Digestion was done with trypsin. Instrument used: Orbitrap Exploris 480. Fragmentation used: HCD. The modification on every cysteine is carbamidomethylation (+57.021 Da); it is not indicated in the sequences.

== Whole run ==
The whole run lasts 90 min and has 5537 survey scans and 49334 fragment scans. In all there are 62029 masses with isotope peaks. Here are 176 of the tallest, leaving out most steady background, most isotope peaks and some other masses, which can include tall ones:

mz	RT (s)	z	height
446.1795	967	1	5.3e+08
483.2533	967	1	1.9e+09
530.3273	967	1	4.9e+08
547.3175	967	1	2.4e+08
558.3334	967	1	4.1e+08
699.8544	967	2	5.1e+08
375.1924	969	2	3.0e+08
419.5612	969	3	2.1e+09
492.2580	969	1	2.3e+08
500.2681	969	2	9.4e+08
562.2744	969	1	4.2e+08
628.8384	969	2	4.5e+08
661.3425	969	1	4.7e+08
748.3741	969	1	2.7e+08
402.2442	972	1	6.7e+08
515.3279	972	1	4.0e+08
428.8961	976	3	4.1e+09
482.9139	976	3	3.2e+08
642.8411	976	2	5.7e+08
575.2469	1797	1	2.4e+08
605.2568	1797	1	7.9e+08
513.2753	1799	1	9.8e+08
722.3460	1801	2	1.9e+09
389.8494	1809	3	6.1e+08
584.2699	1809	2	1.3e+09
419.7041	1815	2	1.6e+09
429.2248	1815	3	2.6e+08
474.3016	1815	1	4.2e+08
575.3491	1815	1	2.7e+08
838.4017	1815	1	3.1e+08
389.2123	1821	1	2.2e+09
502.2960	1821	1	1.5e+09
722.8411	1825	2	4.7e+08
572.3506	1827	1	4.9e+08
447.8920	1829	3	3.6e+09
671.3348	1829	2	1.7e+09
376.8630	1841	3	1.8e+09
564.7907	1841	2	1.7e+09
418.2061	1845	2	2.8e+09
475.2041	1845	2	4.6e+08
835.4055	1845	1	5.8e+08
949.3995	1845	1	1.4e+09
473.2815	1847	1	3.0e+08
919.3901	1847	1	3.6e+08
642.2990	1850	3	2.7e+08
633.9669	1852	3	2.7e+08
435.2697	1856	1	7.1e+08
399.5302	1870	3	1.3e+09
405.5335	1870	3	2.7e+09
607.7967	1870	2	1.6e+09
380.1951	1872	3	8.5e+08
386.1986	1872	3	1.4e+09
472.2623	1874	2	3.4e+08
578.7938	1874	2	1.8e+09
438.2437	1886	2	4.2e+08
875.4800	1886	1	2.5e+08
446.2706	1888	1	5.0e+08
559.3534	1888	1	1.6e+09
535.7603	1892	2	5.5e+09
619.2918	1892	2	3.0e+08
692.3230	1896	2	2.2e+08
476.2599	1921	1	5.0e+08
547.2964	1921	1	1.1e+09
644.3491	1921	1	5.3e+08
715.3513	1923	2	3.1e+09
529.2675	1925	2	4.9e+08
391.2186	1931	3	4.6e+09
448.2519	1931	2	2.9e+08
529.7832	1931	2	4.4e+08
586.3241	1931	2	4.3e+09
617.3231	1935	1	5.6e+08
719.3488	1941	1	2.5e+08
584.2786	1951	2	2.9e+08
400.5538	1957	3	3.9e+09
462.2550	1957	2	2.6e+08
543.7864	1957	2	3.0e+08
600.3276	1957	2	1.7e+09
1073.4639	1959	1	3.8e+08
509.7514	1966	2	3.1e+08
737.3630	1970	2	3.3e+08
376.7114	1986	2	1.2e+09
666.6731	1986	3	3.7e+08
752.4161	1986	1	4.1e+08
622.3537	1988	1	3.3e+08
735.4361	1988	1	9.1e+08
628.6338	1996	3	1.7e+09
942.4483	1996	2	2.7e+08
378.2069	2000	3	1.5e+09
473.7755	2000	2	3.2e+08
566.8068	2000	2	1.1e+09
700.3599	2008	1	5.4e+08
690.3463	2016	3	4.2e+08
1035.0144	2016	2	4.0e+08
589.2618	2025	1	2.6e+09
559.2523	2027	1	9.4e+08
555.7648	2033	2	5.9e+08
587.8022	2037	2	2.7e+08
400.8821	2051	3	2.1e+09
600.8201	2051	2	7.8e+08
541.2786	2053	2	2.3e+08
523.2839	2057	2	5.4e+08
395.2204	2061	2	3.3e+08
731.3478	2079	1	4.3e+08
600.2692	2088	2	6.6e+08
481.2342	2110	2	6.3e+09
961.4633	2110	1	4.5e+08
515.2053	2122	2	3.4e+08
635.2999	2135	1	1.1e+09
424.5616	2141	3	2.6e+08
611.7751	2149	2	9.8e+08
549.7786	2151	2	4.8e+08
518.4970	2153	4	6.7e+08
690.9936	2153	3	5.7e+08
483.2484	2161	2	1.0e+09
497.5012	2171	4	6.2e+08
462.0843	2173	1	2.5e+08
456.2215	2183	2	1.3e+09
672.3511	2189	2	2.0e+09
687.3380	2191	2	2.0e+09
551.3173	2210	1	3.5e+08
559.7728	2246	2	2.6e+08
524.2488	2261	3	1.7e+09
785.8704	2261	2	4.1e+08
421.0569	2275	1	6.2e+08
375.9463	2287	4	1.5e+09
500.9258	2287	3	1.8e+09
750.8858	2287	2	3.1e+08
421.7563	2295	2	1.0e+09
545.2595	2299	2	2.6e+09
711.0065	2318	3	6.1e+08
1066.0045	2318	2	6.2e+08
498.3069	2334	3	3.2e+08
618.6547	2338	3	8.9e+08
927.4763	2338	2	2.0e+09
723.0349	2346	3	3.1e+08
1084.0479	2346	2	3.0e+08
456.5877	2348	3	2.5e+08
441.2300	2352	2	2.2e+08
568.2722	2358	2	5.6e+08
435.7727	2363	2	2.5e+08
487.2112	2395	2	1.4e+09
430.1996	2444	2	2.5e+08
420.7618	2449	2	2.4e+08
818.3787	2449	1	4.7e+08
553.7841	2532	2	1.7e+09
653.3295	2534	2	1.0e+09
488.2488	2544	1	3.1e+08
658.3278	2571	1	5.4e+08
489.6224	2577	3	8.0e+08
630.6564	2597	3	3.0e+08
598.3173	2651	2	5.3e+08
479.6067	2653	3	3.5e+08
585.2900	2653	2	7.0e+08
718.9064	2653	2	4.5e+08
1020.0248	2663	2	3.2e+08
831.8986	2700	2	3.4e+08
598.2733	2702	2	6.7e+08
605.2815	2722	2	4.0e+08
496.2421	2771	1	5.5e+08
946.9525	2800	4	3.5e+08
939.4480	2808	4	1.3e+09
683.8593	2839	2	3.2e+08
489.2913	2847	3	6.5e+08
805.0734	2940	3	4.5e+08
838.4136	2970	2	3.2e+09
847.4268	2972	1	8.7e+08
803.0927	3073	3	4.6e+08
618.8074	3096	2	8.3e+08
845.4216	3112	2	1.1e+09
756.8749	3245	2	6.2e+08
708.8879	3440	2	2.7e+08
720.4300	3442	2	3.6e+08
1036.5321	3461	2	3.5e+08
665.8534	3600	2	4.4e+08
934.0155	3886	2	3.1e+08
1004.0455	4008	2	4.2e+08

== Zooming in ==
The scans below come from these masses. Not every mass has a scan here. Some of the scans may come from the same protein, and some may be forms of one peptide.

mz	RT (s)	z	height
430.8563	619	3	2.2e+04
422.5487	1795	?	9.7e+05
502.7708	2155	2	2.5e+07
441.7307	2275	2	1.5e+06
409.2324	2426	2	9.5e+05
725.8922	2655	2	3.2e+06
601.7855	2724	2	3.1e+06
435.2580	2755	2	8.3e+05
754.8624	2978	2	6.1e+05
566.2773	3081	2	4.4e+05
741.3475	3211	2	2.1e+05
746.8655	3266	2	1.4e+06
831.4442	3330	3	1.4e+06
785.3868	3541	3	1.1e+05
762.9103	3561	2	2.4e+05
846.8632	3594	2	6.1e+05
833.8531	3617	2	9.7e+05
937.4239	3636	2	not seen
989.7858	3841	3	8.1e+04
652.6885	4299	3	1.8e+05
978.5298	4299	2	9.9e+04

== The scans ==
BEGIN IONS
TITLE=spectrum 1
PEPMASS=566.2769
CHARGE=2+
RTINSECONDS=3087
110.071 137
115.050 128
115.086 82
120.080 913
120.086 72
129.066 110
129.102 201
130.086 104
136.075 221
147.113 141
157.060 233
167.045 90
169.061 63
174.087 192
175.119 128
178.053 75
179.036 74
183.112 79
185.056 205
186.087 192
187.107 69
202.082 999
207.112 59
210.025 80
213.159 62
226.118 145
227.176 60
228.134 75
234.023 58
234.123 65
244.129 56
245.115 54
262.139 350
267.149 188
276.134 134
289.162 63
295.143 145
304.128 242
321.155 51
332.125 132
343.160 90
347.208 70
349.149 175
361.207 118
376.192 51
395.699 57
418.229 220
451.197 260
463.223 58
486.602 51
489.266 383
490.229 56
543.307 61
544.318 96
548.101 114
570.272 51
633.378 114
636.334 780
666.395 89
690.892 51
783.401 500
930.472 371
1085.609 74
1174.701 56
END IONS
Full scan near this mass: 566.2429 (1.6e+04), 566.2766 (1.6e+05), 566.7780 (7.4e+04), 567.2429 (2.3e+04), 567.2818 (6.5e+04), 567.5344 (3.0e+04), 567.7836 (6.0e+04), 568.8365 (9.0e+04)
Ion assignments:
120.080 → imm. F
129.066 → int AG
129.102 → y1-18
130.086 → y1-17
147.113 → y1
174.087 → a2
185.056 → b2-17
202.082 → b2
228.134 → int AGV
244.129 → y2-18
245.115 → y2-17
262.139 → y2
267.149 → int FF-28
276.134 → int FAG
295.143 → int FF
321.155 → a3
332.125 → b3-17
343.160 → int AGVD
349.149 → b3
361.207 → y3
418.229 → y4
489.266 → y5
636.334 → y6
783.401 → y7
930.472 → y8
Match: SNFFFAGVDK (confidence 0.99)
Protein: 3-hydroxyacyl-[acyl-carrier-protein] dehydratase (DARMORV10_C03P04930.1, A0A816HYZ8)

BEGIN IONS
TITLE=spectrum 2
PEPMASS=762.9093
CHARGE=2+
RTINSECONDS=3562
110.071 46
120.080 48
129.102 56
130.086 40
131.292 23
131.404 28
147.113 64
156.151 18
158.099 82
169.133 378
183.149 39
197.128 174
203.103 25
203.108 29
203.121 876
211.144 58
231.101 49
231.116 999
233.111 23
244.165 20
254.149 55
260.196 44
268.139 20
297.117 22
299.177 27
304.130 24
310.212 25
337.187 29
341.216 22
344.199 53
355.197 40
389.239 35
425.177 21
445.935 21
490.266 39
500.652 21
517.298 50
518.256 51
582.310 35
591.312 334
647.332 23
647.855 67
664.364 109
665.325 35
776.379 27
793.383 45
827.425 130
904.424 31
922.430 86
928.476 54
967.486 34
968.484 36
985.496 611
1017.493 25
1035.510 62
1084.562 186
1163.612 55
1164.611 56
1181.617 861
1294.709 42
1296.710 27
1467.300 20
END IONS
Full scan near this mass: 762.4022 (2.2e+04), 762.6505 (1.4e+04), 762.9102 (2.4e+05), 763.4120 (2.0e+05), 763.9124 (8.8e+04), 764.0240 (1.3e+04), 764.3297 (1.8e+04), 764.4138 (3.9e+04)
Ion assignments:
120.080 → imm. F
129.102 → y1-18
130.086 → y1-17
147.113 → y1
169.133 → int PV-28
183.149 → int IP-28
197.128 → int PV
203.121 → a2
211.144 → int IP
231.116 → b2
254.149 → int PVG
260.196 → y2
310.212 → int VIP
344.199 → b3
355.197 → int PVGT
389.239 → y3
517.298 → y4
518.256 → int FQEL
582.310 → y10-18^2
591.312 → y10^2
647.332 → y5-17
647.855 → y11^2
664.364 → y5
665.325 → int PVGTYF
827.425 → y6
928.476 → y7
967.486 → y8-18
968.484 → y8-18 M+1
985.496 → y8
1084.562 → y9
1163.612 → y10-18
1164.611 → y10-18 M+1
1181.617 → y10
1294.709 → y11
Match: MVIPVGTYFQELK (confidence 0.99)
Protein: Protein-L-isoaspartate O-methyltransferase (HID58_010464, A0ABQ8DVD0)

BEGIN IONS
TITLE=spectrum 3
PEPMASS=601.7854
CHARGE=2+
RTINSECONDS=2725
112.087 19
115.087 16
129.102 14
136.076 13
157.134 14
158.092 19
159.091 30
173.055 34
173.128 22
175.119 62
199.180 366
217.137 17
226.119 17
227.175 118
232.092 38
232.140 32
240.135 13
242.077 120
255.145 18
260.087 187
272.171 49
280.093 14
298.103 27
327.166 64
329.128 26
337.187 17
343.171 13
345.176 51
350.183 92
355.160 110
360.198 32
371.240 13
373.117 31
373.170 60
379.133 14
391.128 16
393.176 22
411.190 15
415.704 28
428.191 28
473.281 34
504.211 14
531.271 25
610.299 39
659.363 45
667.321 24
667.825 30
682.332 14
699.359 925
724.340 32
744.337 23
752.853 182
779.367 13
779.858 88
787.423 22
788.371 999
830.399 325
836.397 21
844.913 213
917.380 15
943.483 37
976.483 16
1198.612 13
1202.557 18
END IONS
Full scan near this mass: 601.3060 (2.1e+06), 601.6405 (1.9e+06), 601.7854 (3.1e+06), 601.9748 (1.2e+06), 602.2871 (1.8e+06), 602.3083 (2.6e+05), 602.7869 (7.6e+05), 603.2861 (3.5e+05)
Ion assignments:
112.087 → imm. R-17
158.092 → y1-17
173.055 → b2
175.119 → y1
232.092 → a3
242.077 → b3-18
255.145 → y2-17
260.087 → b3
272.171 → y2
329.128 → int PAC
345.176 → a4
350.183 → y6^2
355.160 → b4-18
371.240 → y3
373.170 → b4
415.704 → y7^2
504.211 → b5
531.271 → y4
682.332 → y6-17
699.359 → y6
830.399 → y7
943.483 → y8
1202.557 → prec
Match: DGSIMPACVPR (confidence 0.99)
Protein: Ribosomal protein L7/L12 C-terminal domain-containing protein (HID58_020059, A0ABQ8DG91)

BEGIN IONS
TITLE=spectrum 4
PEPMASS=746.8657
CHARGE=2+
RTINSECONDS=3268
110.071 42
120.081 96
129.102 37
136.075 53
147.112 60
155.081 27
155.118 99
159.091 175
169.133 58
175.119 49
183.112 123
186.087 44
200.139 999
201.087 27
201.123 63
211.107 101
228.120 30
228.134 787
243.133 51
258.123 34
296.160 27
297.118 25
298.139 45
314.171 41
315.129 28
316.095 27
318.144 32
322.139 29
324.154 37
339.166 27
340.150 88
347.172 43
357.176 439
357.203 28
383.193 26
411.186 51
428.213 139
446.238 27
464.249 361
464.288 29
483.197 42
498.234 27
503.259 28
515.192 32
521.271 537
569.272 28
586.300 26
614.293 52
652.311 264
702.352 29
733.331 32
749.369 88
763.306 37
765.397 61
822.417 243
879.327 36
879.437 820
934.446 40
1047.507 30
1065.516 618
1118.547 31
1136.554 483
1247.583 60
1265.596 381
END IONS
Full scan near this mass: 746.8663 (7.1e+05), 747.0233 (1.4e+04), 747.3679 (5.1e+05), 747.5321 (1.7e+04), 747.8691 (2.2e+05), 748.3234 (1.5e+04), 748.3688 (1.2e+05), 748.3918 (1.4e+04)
Ion assignments:
129.102 → y1-18
136.075 → imm. Y
147.112 → y1
155.081 → int GP
159.091 → imm. W
200.139 → a2
201.087 → int EA
211.107 → b2-17
228.134 → b2
243.133 → int LE
258.123 → int AW
296.160 → int LEA-18
314.171 → int LEA
318.144 → int PGY
339.166 → b3-18
340.150 → b3-17
357.176 → b3
411.186 → b4-17
428.213 → b4
446.238 → y4-18
464.249 → y4
521.271 → y5
586.300 → a5
614.293 → b5
652.311 → y6
765.397 → y7
822.417 → y8
879.437 → y9
1065.516 → y10
1136.554 → y11
1247.583 → y12-18
1265.596 → y12
Match: NLEAWGGLMGPGYK (confidence 0.99)
Protein: PLAT domain-containing protein (HID58_083068, A0ABQ7YE53)

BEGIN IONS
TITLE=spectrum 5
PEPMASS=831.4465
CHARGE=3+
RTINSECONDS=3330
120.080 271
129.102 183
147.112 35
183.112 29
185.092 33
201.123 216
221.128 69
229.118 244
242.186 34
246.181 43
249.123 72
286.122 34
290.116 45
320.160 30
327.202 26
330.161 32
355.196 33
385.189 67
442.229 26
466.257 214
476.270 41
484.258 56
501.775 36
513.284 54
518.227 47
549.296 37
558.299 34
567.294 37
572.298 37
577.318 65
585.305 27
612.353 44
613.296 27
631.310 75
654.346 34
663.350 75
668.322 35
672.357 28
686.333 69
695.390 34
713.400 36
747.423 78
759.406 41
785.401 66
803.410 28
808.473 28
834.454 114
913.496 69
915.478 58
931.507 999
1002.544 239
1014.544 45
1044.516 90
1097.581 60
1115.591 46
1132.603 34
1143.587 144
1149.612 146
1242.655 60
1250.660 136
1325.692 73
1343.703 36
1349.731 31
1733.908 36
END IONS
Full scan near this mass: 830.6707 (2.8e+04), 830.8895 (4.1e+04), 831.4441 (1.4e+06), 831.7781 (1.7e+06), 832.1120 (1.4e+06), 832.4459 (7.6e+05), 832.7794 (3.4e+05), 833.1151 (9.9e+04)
Ion assignments:
120.080 → imm. F
129.102 → y1-18
147.112 → y1
185.092 → int PS
201.123 → a2
221.128 → int TF-28
229.118 → b2
242.186 → int LK
246.181 → y2
249.123 → int TF
286.122 → int PGM
290.116 → int TGM
320.160 → int TFA
355.196 → int PSGL
385.189 → int PGMV
466.257 → y9^2
476.270 → y4
484.258 → int PGMVV
501.775 → y10^2
518.227 → b5
572.298 → b11^2
577.318 → y5
585.305 → int PGMVVT
613.296 → b6-18
631.310 → b6
663.350 → b13-18^2
672.357 → b13^2
747.423 → y7
759.406 → b7
834.454 → y8
931.507 → y9
1002.544 → y10
1044.516 → b10
1115.591 → a11
1132.603 → y22^2
1143.587 → b11
1149.612 → y11
1242.655 → b12
1250.660 → y12
1325.692 → b13-18
1343.703 → b13
1349.731 → y13
1733.908 → y17
Match: VETGMLKPGMVVTFAPSGLTTEVK (confidence 0.90)
Protein: Reticulon-like protein (HID58_059464, A0ABQ7ZT31)

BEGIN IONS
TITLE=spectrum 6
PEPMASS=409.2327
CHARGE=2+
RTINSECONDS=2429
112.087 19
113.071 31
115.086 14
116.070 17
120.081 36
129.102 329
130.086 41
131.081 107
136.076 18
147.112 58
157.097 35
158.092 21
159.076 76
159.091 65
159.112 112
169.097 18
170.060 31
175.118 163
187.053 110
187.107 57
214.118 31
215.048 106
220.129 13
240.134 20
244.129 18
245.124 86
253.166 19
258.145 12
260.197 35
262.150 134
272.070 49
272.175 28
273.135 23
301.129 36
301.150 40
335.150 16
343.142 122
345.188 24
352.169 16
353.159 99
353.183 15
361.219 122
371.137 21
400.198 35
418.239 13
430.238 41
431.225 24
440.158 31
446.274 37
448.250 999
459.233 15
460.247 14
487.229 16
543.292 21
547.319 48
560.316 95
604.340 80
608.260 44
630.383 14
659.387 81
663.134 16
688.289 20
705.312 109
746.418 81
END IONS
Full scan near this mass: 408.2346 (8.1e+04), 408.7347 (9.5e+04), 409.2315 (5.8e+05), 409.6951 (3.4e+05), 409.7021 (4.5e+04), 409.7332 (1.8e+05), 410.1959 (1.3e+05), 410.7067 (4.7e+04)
Ion assignments:
129.102 → y1-18
130.086 → y1-17
131.081 → a2
147.112 → y1
159.076 → b2
159.091 → imm. W
240.134 → b3-18
258.145 → b3
260.197 → y2
446.274 → y3
543.292 → y4-17
560.316 → y4
659.387 → y5
746.418 → y6
Match: ASVNWLK (confidence 0.99)
Protein: hypothetical protein (BnaCnng21660D, A0A078ILX3)

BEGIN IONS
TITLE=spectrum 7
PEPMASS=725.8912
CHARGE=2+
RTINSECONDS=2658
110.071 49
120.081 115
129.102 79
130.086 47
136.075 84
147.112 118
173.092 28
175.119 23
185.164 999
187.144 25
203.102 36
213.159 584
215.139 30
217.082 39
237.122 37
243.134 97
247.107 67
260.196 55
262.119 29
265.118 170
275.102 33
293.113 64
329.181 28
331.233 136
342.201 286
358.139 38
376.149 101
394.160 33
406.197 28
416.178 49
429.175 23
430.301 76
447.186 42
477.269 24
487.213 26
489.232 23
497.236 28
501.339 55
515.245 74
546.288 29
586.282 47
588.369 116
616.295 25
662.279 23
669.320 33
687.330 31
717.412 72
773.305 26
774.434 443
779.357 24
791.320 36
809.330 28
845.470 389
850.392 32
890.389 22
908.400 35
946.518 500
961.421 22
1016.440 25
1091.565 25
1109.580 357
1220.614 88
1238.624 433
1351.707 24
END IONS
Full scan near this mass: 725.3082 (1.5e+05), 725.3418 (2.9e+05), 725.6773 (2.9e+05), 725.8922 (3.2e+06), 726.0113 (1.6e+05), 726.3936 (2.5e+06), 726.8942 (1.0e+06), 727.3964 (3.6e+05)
Ion assignments:
129.102 → y1-18
130.086 → y1-17
136.075 → imm. Y
147.112 → y1
173.092 → int TA
185.164 → a2
213.159 → b2
215.139 → int IE-28
217.082 → int ES
237.122 → int YT-28
243.134 → int IE
247.107 → int YT-18
260.196 → y2
265.118 → int YT
275.102 → int EY-18
293.113 → int EY
329.181 → int SAVA
331.233 → y3
342.201 → b3
376.149 → int EYT-18
394.160 → int EYT
406.197 → int IEY
430.301 → y4
501.339 → y5
546.288 → y11-18^2
588.369 → y6
717.412 → y7
774.434 → y8
845.470 → y9
946.518 → y10
1091.565 → y11-18
1109.580 → y11
1220.614 → y12-18
1238.624 → y12
1351.707 → y13
Match: VIEYTAGESAVAIK (confidence 0.99)
Protein: 3-hydroxyacyl-[acyl-carrier-protein] dehydratase (DARMORV10_C03P04930.1, A0A816HYZ8)

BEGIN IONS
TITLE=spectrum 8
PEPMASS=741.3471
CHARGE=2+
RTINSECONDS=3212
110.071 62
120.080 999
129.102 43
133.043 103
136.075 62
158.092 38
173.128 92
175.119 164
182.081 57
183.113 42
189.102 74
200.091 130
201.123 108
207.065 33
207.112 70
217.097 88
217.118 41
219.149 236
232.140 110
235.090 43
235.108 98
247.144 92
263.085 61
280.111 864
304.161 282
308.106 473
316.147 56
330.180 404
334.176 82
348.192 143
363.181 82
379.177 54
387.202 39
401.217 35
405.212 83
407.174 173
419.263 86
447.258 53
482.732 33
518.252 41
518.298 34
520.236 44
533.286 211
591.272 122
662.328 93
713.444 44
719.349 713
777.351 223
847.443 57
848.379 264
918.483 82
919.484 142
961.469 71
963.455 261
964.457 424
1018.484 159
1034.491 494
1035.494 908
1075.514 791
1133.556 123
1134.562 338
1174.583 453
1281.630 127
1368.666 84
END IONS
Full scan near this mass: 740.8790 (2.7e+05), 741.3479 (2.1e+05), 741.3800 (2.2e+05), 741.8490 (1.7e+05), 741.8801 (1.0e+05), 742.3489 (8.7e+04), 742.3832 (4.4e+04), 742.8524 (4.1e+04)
Ion assignments:
120.080 → imm. F
133.043 → a1
158.092 → y1-17
175.119 → y1
219.149 → int FV-28
247.144 → int FV
280.111 → a2
304.161 → y2
308.106 → b2
379.177 → a3
407.174 → b3
520.236 → y4
591.272 → y5
777.351 → y6
961.469 → y8
1018.484 → y9
1075.514 → y10
1174.583 → y11
Match: CFVGGLAWATDER (confidence 0.99)
Protein: RRM domain-containing protein (HID58_015312, A0ABQ8DJN7)

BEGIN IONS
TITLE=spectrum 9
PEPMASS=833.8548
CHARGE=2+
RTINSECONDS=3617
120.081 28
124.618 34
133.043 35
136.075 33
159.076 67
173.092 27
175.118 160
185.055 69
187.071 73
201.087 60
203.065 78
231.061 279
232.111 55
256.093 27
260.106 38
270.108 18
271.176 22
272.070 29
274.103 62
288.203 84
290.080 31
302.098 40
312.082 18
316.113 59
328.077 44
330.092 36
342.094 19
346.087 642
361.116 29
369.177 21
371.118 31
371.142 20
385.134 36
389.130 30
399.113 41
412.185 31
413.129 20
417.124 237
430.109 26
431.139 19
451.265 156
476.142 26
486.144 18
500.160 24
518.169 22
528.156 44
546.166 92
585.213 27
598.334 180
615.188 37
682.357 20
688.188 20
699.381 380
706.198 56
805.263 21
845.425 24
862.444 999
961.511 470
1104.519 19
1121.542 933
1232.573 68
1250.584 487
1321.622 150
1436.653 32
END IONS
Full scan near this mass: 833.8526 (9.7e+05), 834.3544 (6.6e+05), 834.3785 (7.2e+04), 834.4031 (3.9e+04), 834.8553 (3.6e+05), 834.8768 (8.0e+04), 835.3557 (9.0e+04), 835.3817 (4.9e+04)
Ion assignments:
120.081 → imm. F
133.043 → imm. C(cam)
136.075 → imm. Y
159.076 → int DA-28
173.092 → int AE-28
175.118 → y1
187.071 → int DA
201.087 → int AE
203.065 → a2
231.061 → b2
232.111 → int CV-28
260.106 → int CV
271.176 → y2-17
272.070 → int EC-18
288.203 → y2
290.080 → int EC
302.098 → int DDA
316.113 → int DAE
328.077 → b3-18
346.087 → b3
361.116 → int AEC
389.130 → a4
399.113 → b4-18
412.185 → int YTF
417.124 → b4
431.139 → int DDAE
451.265 → y3
476.142 → int DAEC
518.169 → a5
528.156 → b5-18
546.166 → b5
598.334 → y4
682.357 → y5-17
688.188 → b6-18
699.381 → y5
706.198 → b6
805.263 → b7
845.425 → y6-17
862.444 → y6
961.511 → y7
1104.519 → y8-17
1121.542 → y8
1232.573 → y9-18
1250.584 → y9
1321.622 → y10
1436.653 → y11
Match: DDDAECVYTFYLR (confidence 0.99)
Protein: PLAT domain-containing protein (HID58_083068, A0ABQ7YE53)

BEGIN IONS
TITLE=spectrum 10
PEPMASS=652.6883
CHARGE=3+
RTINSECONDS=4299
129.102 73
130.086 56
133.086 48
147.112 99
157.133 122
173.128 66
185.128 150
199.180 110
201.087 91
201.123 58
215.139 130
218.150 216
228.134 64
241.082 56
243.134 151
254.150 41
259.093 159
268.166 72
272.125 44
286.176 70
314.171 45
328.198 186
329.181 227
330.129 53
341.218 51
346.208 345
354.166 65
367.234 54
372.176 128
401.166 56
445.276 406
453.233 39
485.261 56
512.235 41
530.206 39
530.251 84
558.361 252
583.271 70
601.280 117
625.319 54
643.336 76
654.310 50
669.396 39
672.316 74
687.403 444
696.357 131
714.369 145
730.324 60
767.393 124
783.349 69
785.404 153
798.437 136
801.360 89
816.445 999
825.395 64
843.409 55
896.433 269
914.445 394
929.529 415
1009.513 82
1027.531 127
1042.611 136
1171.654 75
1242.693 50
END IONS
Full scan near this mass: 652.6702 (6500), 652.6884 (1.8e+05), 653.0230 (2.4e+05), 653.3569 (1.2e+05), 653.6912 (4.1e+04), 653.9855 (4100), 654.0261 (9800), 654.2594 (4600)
Ion assignments:
129.102 → y1-18
130.086 → y1-17
147.112 → y1
157.133 → a2
185.128 → b2
201.087 → int EA
201.123 → y2-17
215.139 → int EL-28
218.150 → y2
228.134 → int VQ
241.082 → int EE-18
243.134 → int EL
259.093 → int EE
268.166 → b3-18
272.125 → int EAA
286.176 → b3
314.171 → int AEL
328.198 → y3-18
329.181 → y3-17
330.129 → int EEA
341.218 → int LVQ
346.208 → y3
354.166 → int IEE-18
367.234 → b4-18
372.176 → int IEE
401.166 → int EEAA
445.276 → y4
485.261 → int ELIE
558.361 → y5
625.319 → b6-18
669.396 → y6-18
687.403 → y6
696.357 → b7-18
714.369 → b7
767.393 → b8-18
785.404 → b8
798.437 → y7-18
816.445 → y7
896.433 → b9-18
914.445 → b9
929.529 → y8
1009.513 → b10-18
1027.531 → b10
1042.611 → y9
1171.654 → y10
1242.693 → y11
Match: IATVEEAAELIEELVQAK (confidence 0.99)
Protein: Acyl carrier protein, chloroplastic (ACL1.A2, P17650)

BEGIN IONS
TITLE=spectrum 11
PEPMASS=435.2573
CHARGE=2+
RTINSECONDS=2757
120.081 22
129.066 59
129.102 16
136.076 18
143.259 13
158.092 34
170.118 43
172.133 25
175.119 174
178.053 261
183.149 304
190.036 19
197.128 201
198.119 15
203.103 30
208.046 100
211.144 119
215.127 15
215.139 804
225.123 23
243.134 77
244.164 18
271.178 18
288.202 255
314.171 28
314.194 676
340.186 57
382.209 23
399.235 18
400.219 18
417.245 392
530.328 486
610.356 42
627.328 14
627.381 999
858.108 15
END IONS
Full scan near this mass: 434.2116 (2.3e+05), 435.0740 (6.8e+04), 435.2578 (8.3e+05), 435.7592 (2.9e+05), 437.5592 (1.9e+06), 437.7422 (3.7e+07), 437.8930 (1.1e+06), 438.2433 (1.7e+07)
Ion assignments:
158.092 → y1-17
175.119 → y1
183.149 → int IP-28
211.144 → int IP
215.139 → a2
225.123 → b2-18
243.134 → b2
271.178 → y2-17
288.202 → y2
314.194 → y5^2
340.186 → b3
399.235 → y3-18
400.219 → y3-17
417.245 → y3
530.328 → y4
610.356 → y5-17
627.381 → y5
Match: EIPIELR (confidence 0.85)
Protein: 3-hydroxyacyl-[acyl-carrier-protein] dehydratase (DARMORV10_C03P04930.1, A0A816HYZ8)

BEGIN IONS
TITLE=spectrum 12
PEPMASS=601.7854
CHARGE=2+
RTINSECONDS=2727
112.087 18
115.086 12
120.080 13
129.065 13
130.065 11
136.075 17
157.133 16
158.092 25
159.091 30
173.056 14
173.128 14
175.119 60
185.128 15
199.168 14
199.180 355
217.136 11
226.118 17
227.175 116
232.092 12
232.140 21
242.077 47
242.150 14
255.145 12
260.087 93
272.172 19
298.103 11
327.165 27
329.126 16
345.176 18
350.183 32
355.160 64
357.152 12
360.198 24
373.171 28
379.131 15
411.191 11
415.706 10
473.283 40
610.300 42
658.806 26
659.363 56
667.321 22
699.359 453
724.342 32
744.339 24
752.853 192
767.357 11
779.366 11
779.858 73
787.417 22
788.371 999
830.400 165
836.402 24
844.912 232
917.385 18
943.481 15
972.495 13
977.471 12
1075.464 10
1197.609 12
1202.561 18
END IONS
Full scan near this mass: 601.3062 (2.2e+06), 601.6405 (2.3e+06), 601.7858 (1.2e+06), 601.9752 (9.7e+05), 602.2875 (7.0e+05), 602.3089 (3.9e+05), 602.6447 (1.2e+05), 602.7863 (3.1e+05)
Same precursor as scan 3 and at about the same time. Shared peaks include scan 3's b4, y1, y2, y6, y6^2, y7, y7^2 and y8.
Ion assignments:
112.087 → imm. R-17
158.092 → y1-17
173.056 → b2
175.119 → y1
232.092 → a3
242.077 → b3-18
255.145 → y2-17
260.087 → b3
272.172 → y2
329.126 → int PAC
345.176 → a4
350.183 → y6^2
355.160 → b4-18
373.171 → b4
415.706 → y7^2
699.359 → y6
830.400 → y7
943.481 → y8
1202.561 → prec
Match: DGSIMPACVPR (confidence 0.99)
Protein: Ribosomal protein L7/L12 C-terminal domain-containing protein (HID58_020059, A0ABQ8DG91)

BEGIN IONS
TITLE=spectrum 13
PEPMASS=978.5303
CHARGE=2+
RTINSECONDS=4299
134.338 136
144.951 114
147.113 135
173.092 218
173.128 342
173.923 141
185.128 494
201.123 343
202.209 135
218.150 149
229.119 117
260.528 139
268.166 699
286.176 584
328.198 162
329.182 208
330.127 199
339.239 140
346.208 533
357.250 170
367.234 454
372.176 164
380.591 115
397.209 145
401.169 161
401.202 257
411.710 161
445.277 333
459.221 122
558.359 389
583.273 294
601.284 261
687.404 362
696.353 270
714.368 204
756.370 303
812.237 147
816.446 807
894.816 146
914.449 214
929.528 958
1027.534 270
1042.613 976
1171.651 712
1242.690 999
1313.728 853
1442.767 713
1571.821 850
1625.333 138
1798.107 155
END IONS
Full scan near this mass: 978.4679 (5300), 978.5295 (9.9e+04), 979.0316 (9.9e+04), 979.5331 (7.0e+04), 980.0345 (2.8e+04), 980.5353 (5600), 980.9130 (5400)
Same neutral mass as scan 10, at another charge and at about the same time. The peaks in common include scan 10's y4, y5, y6, y7, y8, y9, y10 and y11.
Ion assignments:
147.113 → y1
173.092 → int AT
185.128 → b2
201.123 → y2-17
218.150 → y2
229.119 → int VE
268.166 → b3-18
286.176 → b3
328.198 → y3-18
329.182 → y3-17
330.127 → int EEA
346.208 → y3
367.234 → b4-18
372.176 → int IEE
401.169 → int EEAA
401.202 → int ATVE
445.277 → y4
558.359 → y5
687.404 → y6
696.353 → b7-18
714.368 → b7
816.446 → y7
914.449 → b9
929.528 → y8
1027.534 → b10
1042.613 → y9
1171.651 → y10
1242.690 → y11
1313.728 → y12
1442.767 → y13
1571.821 → y14
Match: IATVEEAAELIEELVQAK (confidence 0.99)
Protein: Acyl carrier protein, chloroplastic (ACL1.A2, P17650)

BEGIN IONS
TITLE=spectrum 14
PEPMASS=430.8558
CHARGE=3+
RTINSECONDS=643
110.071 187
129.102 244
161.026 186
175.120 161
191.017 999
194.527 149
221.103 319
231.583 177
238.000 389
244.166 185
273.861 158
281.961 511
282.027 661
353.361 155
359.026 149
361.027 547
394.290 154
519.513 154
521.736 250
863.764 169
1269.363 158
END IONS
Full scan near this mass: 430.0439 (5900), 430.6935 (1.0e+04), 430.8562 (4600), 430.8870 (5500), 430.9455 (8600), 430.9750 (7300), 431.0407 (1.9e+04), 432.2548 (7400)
Ion assignments: nothing assigned
Match: unidentified

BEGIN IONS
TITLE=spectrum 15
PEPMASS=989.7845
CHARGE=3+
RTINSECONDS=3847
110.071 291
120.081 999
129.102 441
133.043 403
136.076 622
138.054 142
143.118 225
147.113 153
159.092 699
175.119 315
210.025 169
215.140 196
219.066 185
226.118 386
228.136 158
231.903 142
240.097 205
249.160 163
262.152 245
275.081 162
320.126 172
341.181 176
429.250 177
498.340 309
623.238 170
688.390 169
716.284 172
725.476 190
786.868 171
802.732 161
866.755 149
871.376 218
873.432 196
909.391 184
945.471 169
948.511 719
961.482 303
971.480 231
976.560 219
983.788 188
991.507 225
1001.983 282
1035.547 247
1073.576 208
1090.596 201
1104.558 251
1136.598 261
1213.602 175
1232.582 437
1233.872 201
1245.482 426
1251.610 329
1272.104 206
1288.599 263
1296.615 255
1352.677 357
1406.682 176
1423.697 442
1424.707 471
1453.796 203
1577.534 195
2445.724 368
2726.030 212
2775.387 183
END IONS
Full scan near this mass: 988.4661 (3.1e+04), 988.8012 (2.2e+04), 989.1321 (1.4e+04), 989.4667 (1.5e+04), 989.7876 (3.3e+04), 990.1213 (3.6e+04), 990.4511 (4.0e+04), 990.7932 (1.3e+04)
Ion assignments:
120.081 → imm. F
133.043 → a1
136.076 → imm. Y
159.092 → imm. W
175.119 → y1
215.140 → int LT
429.250 → y4-17
688.390 → y6
948.511 → y8
983.788 → prec-18^3
1035.547 → y9
1136.598 → y10
1232.582 → y21^2
1245.482 → b10
1251.610 → y11
1296.615 → y22^2
1352.677 → y12
1406.682 → y13-17
1423.697 → y13
1424.707 → y13 M+1
Match: CSQQSFEVEQWLATDTSPYELTAVR + a sodium ion in place of a proton (+21.982 Da) (site open) (confidence 0.40)
Protein: PLAT domain-containing protein (HID58_083068, A0ABQ7YE53), if the peptide is right

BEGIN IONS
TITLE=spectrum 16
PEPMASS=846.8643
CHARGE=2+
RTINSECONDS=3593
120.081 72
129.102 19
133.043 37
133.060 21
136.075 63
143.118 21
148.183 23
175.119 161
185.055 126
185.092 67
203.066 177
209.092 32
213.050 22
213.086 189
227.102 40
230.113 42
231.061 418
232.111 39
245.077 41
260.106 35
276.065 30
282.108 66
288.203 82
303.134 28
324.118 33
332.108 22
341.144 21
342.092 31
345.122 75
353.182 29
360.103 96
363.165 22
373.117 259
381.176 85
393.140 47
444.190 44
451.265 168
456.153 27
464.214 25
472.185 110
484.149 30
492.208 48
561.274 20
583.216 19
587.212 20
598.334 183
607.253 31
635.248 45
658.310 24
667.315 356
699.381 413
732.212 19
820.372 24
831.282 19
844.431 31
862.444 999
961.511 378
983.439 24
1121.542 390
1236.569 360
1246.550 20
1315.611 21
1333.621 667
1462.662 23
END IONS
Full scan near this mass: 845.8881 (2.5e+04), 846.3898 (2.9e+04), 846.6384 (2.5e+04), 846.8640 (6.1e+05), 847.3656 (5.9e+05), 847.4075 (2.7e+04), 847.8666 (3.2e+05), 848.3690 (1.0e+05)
Ion assignments:
120.081 → imm. F
133.043 → imm. C(cam)
136.075 → imm. Y
175.119 → y1
185.092 → int PD-28
203.066 → a2
209.092 → int EP-18
213.050 → b2-18
213.086 → int PD
227.102 → int EP
231.061 → b2
232.111 → int CV-28
245.077 → int DE
260.106 → int CV
276.065 → int DC
288.203 → y2
332.108 → a3
342.092 → b3-18
360.103 → b3
373.117 → int PDC
451.265 → y3
472.185 → int PDCV
561.274 → y8^2
598.334 → y4
635.248 → int PDCVY
658.310 → y10-18^2
667.315 → y10^2
699.381 → y5
732.212 → b6
831.282 → b7
844.431 → y6-18
862.444 → y6
961.511 → y7
1121.542 → y8
1236.569 → y9
1315.611 → y10-18
1333.621 → y10
1462.662 → y11
Match: DDEPDCVYTFYLR (confidence 0.99)
Protein: a variant or close relative of PLAT domain-containing protein (HID58_083068, A0ABQ7YE53)

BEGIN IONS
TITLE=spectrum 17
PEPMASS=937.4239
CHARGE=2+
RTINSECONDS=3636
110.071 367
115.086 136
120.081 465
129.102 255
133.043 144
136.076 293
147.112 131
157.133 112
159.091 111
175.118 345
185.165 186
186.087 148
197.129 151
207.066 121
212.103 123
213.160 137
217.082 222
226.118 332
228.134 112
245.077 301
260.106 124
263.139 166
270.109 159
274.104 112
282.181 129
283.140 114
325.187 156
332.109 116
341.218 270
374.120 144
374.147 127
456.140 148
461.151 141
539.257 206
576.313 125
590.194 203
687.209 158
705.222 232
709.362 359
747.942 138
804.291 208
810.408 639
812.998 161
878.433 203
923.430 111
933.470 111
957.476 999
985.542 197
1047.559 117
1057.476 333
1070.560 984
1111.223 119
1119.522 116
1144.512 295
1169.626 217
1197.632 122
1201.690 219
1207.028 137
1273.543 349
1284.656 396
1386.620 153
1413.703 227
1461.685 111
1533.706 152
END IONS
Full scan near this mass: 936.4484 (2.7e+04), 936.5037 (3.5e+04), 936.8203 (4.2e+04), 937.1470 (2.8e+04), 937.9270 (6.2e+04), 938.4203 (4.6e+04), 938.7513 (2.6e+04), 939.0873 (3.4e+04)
Ion assignments:
120.081 → imm. F
136.076 → imm. Y
175.118 → y1
185.165 → int VL-28
213.160 → int VL
217.082 → b2
228.134 → int IN
245.077 → int DE
332.109 → b3
374.120 → int DEE
461.151 → b4
539.257 → y4
576.313 → y10-18^2
590.194 → b5
687.209 → b6-18
705.222 → b6
709.362 → y6
804.291 → b7
810.408 → y7
957.476 → y8
1070.560 → y9
1169.626 → y10
1284.656 → y11
1413.703 → y12
Match: DTDEEDVLFTGINSYR (confidence 0.99)
Protein: Ribosomal protein L7/L12 C-terminal domain-containing protein (HID58_020059, A0ABQ8DG91)

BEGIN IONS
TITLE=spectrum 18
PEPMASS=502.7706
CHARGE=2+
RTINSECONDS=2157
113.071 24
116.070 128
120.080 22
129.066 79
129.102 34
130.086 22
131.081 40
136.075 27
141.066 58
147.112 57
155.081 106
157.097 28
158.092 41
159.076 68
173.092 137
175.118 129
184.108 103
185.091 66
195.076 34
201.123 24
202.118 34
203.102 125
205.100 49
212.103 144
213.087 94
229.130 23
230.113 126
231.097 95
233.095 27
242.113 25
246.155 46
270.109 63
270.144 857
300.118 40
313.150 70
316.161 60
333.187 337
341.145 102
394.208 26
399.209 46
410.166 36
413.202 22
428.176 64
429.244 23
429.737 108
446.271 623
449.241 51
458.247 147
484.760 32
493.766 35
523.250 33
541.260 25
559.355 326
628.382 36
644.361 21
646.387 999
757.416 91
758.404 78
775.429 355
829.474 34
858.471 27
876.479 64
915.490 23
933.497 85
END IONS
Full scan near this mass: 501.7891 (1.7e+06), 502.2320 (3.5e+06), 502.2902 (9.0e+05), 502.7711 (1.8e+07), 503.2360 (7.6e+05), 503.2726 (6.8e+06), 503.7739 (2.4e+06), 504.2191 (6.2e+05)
Ion assignments:
129.066 → b2
131.081 → int GT-28
141.066 → int GT-18
158.092 → y1-17
159.076 → int GT
175.118 → y1
201.123 → int SI
202.118 → a3
203.102 → int TE-28
212.103 → b3-18
213.087 → int TE-18
229.130 → y2-17
230.113 → b3
231.097 → int TE
246.155 → y2
316.161 → y3-17
333.187 → y3
341.145 → b4-18
428.176 → b5-18
429.244 → y4-17
429.737 → y8-18^2
446.271 → y4
458.247 → y9-18^2
493.766 → prec-18^2
541.260 → b6-18
559.355 → y5
628.382 → y6-18
646.387 → y6
757.416 → y7-18
758.404 → y7-17
775.429 → y7
858.471 → y8-18
876.479 → y8
915.490 → y9-18
933.497 → y9
Match: AGTESIISAR (confidence 0.99)
Protein: PLAT domain-containing protein (HID58_083068, A0ABQ7YE53)

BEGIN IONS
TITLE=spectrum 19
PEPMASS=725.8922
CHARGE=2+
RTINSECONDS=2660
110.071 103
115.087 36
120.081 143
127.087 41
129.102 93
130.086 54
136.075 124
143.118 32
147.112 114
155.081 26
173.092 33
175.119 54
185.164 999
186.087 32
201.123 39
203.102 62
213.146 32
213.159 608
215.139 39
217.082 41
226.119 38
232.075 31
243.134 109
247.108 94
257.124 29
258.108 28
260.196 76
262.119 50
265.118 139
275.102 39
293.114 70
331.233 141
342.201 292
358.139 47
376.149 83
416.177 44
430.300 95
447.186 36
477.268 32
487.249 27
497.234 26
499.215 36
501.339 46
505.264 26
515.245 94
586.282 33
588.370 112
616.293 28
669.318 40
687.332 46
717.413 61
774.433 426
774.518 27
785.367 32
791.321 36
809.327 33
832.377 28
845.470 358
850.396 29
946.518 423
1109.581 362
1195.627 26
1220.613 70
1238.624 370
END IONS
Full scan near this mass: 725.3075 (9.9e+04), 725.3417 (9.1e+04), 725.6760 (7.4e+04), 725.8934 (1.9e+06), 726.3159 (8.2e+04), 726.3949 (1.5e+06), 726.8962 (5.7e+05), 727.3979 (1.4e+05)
The same precursor as scan 7 and at about the same time. Recurring here: that scan's y5, y6, y7, y8, y9, y10, y11 and y12.
Ion assignments:
129.102 → y1-18
130.086 → y1-17
136.075 → imm. Y
147.112 → y1
155.081 → int TA-18
173.092 → int TA
185.164 → a2
213.159 → b2
215.139 → int IE-28
217.082 → int ES
243.134 → int IE
247.108 → int YT-18
258.108 → int AGE
260.196 → y2
265.118 → int YT
275.102 → int EY-18
293.114 → int EY
331.233 → y3
342.201 → b3
430.300 → y4
477.268 → a4
487.249 → b4-18
501.339 → y5
505.264 → b4
588.370 → y6
717.413 → y7
774.433 → y8
845.470 → y9
946.518 → y10
1109.581 → y11
1220.613 → y12-18
1238.624 → y12
Match: VIEYTAGESAVAIK (confidence 0.99)
Protein: 3-hydroxyacyl-[acyl-carrier-protein] dehydratase (DARMORV10_C03P04930.1, A0A816HYZ8)

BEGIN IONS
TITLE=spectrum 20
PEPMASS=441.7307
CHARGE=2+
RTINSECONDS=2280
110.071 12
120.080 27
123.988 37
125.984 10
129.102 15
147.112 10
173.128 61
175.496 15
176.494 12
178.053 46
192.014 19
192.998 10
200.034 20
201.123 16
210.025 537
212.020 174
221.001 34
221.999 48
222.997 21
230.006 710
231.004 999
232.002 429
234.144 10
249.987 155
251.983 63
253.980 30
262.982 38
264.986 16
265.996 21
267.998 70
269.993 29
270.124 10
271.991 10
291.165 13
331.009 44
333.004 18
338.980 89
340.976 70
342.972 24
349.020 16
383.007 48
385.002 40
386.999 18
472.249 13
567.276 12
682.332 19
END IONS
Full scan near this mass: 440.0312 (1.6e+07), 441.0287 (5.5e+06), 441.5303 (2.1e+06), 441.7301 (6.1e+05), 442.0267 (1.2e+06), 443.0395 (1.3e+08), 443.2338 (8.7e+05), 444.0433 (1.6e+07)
Ion assignments: nothing assigned
Match: none found

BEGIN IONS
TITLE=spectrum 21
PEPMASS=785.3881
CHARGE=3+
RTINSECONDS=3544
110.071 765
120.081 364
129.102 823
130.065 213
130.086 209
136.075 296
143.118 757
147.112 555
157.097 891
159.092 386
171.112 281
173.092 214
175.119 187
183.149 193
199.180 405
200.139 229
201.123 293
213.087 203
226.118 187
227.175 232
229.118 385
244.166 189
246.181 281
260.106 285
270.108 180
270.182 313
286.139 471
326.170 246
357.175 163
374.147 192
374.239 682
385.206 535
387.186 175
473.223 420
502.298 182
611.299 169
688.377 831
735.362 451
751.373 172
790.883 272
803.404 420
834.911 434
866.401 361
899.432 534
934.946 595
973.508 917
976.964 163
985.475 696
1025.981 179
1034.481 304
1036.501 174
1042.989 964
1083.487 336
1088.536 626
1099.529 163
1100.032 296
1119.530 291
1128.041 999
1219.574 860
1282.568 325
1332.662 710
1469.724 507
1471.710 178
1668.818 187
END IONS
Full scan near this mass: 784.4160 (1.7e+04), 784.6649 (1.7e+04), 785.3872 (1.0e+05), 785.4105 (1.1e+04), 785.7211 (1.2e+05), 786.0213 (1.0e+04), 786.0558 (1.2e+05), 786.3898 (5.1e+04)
Ion assignments:
110.071 → imm. H
129.102 → a2
130.086 → y1-17
143.118 → int GL-28
147.112 → y1
157.097 → b2
159.092 → imm. W
171.112 → int GL
173.092 → int TA
201.123 → int LD-28
229.118 → int LD
246.181 → y2
270.182 → b3
286.139 → int GLD
374.239 → y4
385.206 → b4
387.186 → int GLDT
502.298 → y5
688.377 → y6
735.362 → y13^2
790.883 → y14-17^2
803.404 → y7
834.911 → y15^2
899.432 → y16^2
934.946 → y17^2
973.508 → y9
976.964 → y18-17^2
985.475 → y18^2
1034.481 → y19-17^2
1042.989 → y19^2
1088.536 → y10
1099.529 → y20^2
1100.032 → y20^2 M+1
1119.530 → y21-17^2
1128.041 → y21^2
1219.574 → y11
1332.662 → y12
1469.724 → y13
1668.818 → y15
Match: VGLDTAEAQHLMDGLDWQGAVK (confidence 0.99)
Protein: hypothetical protein (BnaCnng21660D, A0A078ILX3)

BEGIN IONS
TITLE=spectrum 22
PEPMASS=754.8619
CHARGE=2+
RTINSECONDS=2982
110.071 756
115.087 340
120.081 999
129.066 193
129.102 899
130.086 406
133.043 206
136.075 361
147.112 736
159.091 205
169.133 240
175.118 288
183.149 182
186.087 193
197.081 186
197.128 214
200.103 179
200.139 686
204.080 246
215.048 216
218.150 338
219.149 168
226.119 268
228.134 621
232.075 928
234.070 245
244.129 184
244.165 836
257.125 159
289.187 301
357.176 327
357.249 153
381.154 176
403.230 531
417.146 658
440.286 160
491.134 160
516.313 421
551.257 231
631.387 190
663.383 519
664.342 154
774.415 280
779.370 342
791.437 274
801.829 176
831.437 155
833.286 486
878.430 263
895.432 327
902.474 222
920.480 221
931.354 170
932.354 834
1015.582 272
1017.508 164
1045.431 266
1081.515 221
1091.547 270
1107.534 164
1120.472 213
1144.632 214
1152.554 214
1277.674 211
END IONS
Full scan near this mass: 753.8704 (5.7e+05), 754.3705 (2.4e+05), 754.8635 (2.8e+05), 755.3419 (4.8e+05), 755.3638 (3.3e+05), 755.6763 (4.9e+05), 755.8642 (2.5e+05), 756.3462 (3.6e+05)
Relative to scan 4, this peptide measures about 15.99 Da heavier. The peaks in common include that scan's b2, b3 and y1. Shifted by that mass: that scan's y9 to 895.432, y10 to 1081.515, y11 to 1152.554.
Ion assignments:
129.102 → y1-18
130.086 → y1-17
136.075 → imm. Y
147.112 → y1
159.091 → imm. W
200.139 → a2
228.134 → b2
357.176 → b3
774.415 → y8-64
831.437 → y9-64
895.432 → y9
1017.508 → y10-64
1081.515 → y10
1152.554 → y11
Match: NLEAWGGLM[+15.9949]GPGYK (confidence 0.90)
Protein: PLAT domain-containing protein (HID58_083068, A0ABQ7YE53)

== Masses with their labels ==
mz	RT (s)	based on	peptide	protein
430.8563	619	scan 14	unknown	-
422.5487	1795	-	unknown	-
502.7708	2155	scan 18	AGTESIISAR	PLAT domain-containing protein (A0ABQ7YE53)
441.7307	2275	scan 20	unknown	-
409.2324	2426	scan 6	ASVNWLK	hypothetical protein (A0A078ILX3)
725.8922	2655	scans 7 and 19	VIEYTAGESAVAIK	3-hydroxyacyl-[acyl-carrier-protein] dehydratase (A0A816HYZ8)
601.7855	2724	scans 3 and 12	DGSIMPACVPR	Ribosomal protein L7/L12 C-terminal domain-containing protein (A0ABQ8DG91)
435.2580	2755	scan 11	EIPIELR	3-hydroxyacyl-[acyl-carrier-protein] dehydratase (A0A816HYZ8)
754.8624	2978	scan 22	NLEAWGGLM[+15.9949]GPGYK	PLAT domain-containing protein (A0ABQ7YE53)
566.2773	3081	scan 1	SNFFFAGVDK	3-hydroxyacyl-[acyl-carrier-protein] dehydratase (A0A816HYZ8)
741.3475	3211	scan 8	CFVGGLAWATDER	RRM domain-containing protein (A0ABQ8DJN7)
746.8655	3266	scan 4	NLEAWGGLMGPGYK	PLAT domain-containing protein (A0ABQ7YE53)
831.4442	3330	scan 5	VETGMLKPGMVVTFAPSGLTTEVK	Reticulon-like protein (A0ABQ7ZT31)
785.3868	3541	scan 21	VGLDTAEAQHLMDGLDWQGAVK	hypothetical protein (A0A078ILX3)
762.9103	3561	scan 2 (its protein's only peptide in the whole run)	MVIPVGTYFQELK	Protein-L-isoaspartate O-methyltransferase (A0ABQ8DVD0) (rests on one peptide)
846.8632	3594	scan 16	DDEPDCVYTFYLR	a variant or close relative of PLAT domain-containing protein (A0ABQ7YE53)
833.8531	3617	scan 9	DDDAECVYTFYLR	PLAT domain-containing protein (A0ABQ7YE53)
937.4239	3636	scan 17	DTDEEDVLFTGINSYR	Ribosomal protein L7/L12 C-terminal domain-containing protein (A0ABQ8DG91)
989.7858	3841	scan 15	CSQQSFEVEQWLATDTSPYELTAVR with a sodium ion in place of a proton (+21.982 Da) (unlocalised) (only a guess)	PLAT domain-containing protein (A0ABQ7YE53), if the peptide is right
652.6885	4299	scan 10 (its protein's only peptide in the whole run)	IATVEEAAELIEELVQAK	ACL1.A2 (rests on one peptide)
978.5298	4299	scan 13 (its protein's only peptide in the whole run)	IATVEEAAELIEELVQAK	ACL1.A2 (rests on one peptide)

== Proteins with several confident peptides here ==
- Scans 1, 7, 11 and 19: 3 peptides of 3-hydroxyacyl-[acyl-carrier-protein] dehydratase (DARMORV10_C03P04930.1, A0A816HYZ8). These scans cover residues 65-71, 100-113 and 159-168 of its 224 residues.
- Scans 3, 12 and 17: 2 peptides of Ribosomal protein L7/L12 C-terminal domain-containing protein (HID58_020059, A0ABQ8DG91). These scans cover residues 244-259 and 324-334 of its 416 residues.
- Scans 4, 9, 16, 18 and 22: 4 peptides of PLAT domain-containing protein (HID58_083068, A0ABQ7YE53) or of its close relatives. Scan 15 may belong here too.
- Scans 6 and 21: 2 peptides of hypothetical protein (BnaCnng21660D, A0A078ILX3). These scans cover residues 103-124 and 128-134 of its 272 residues.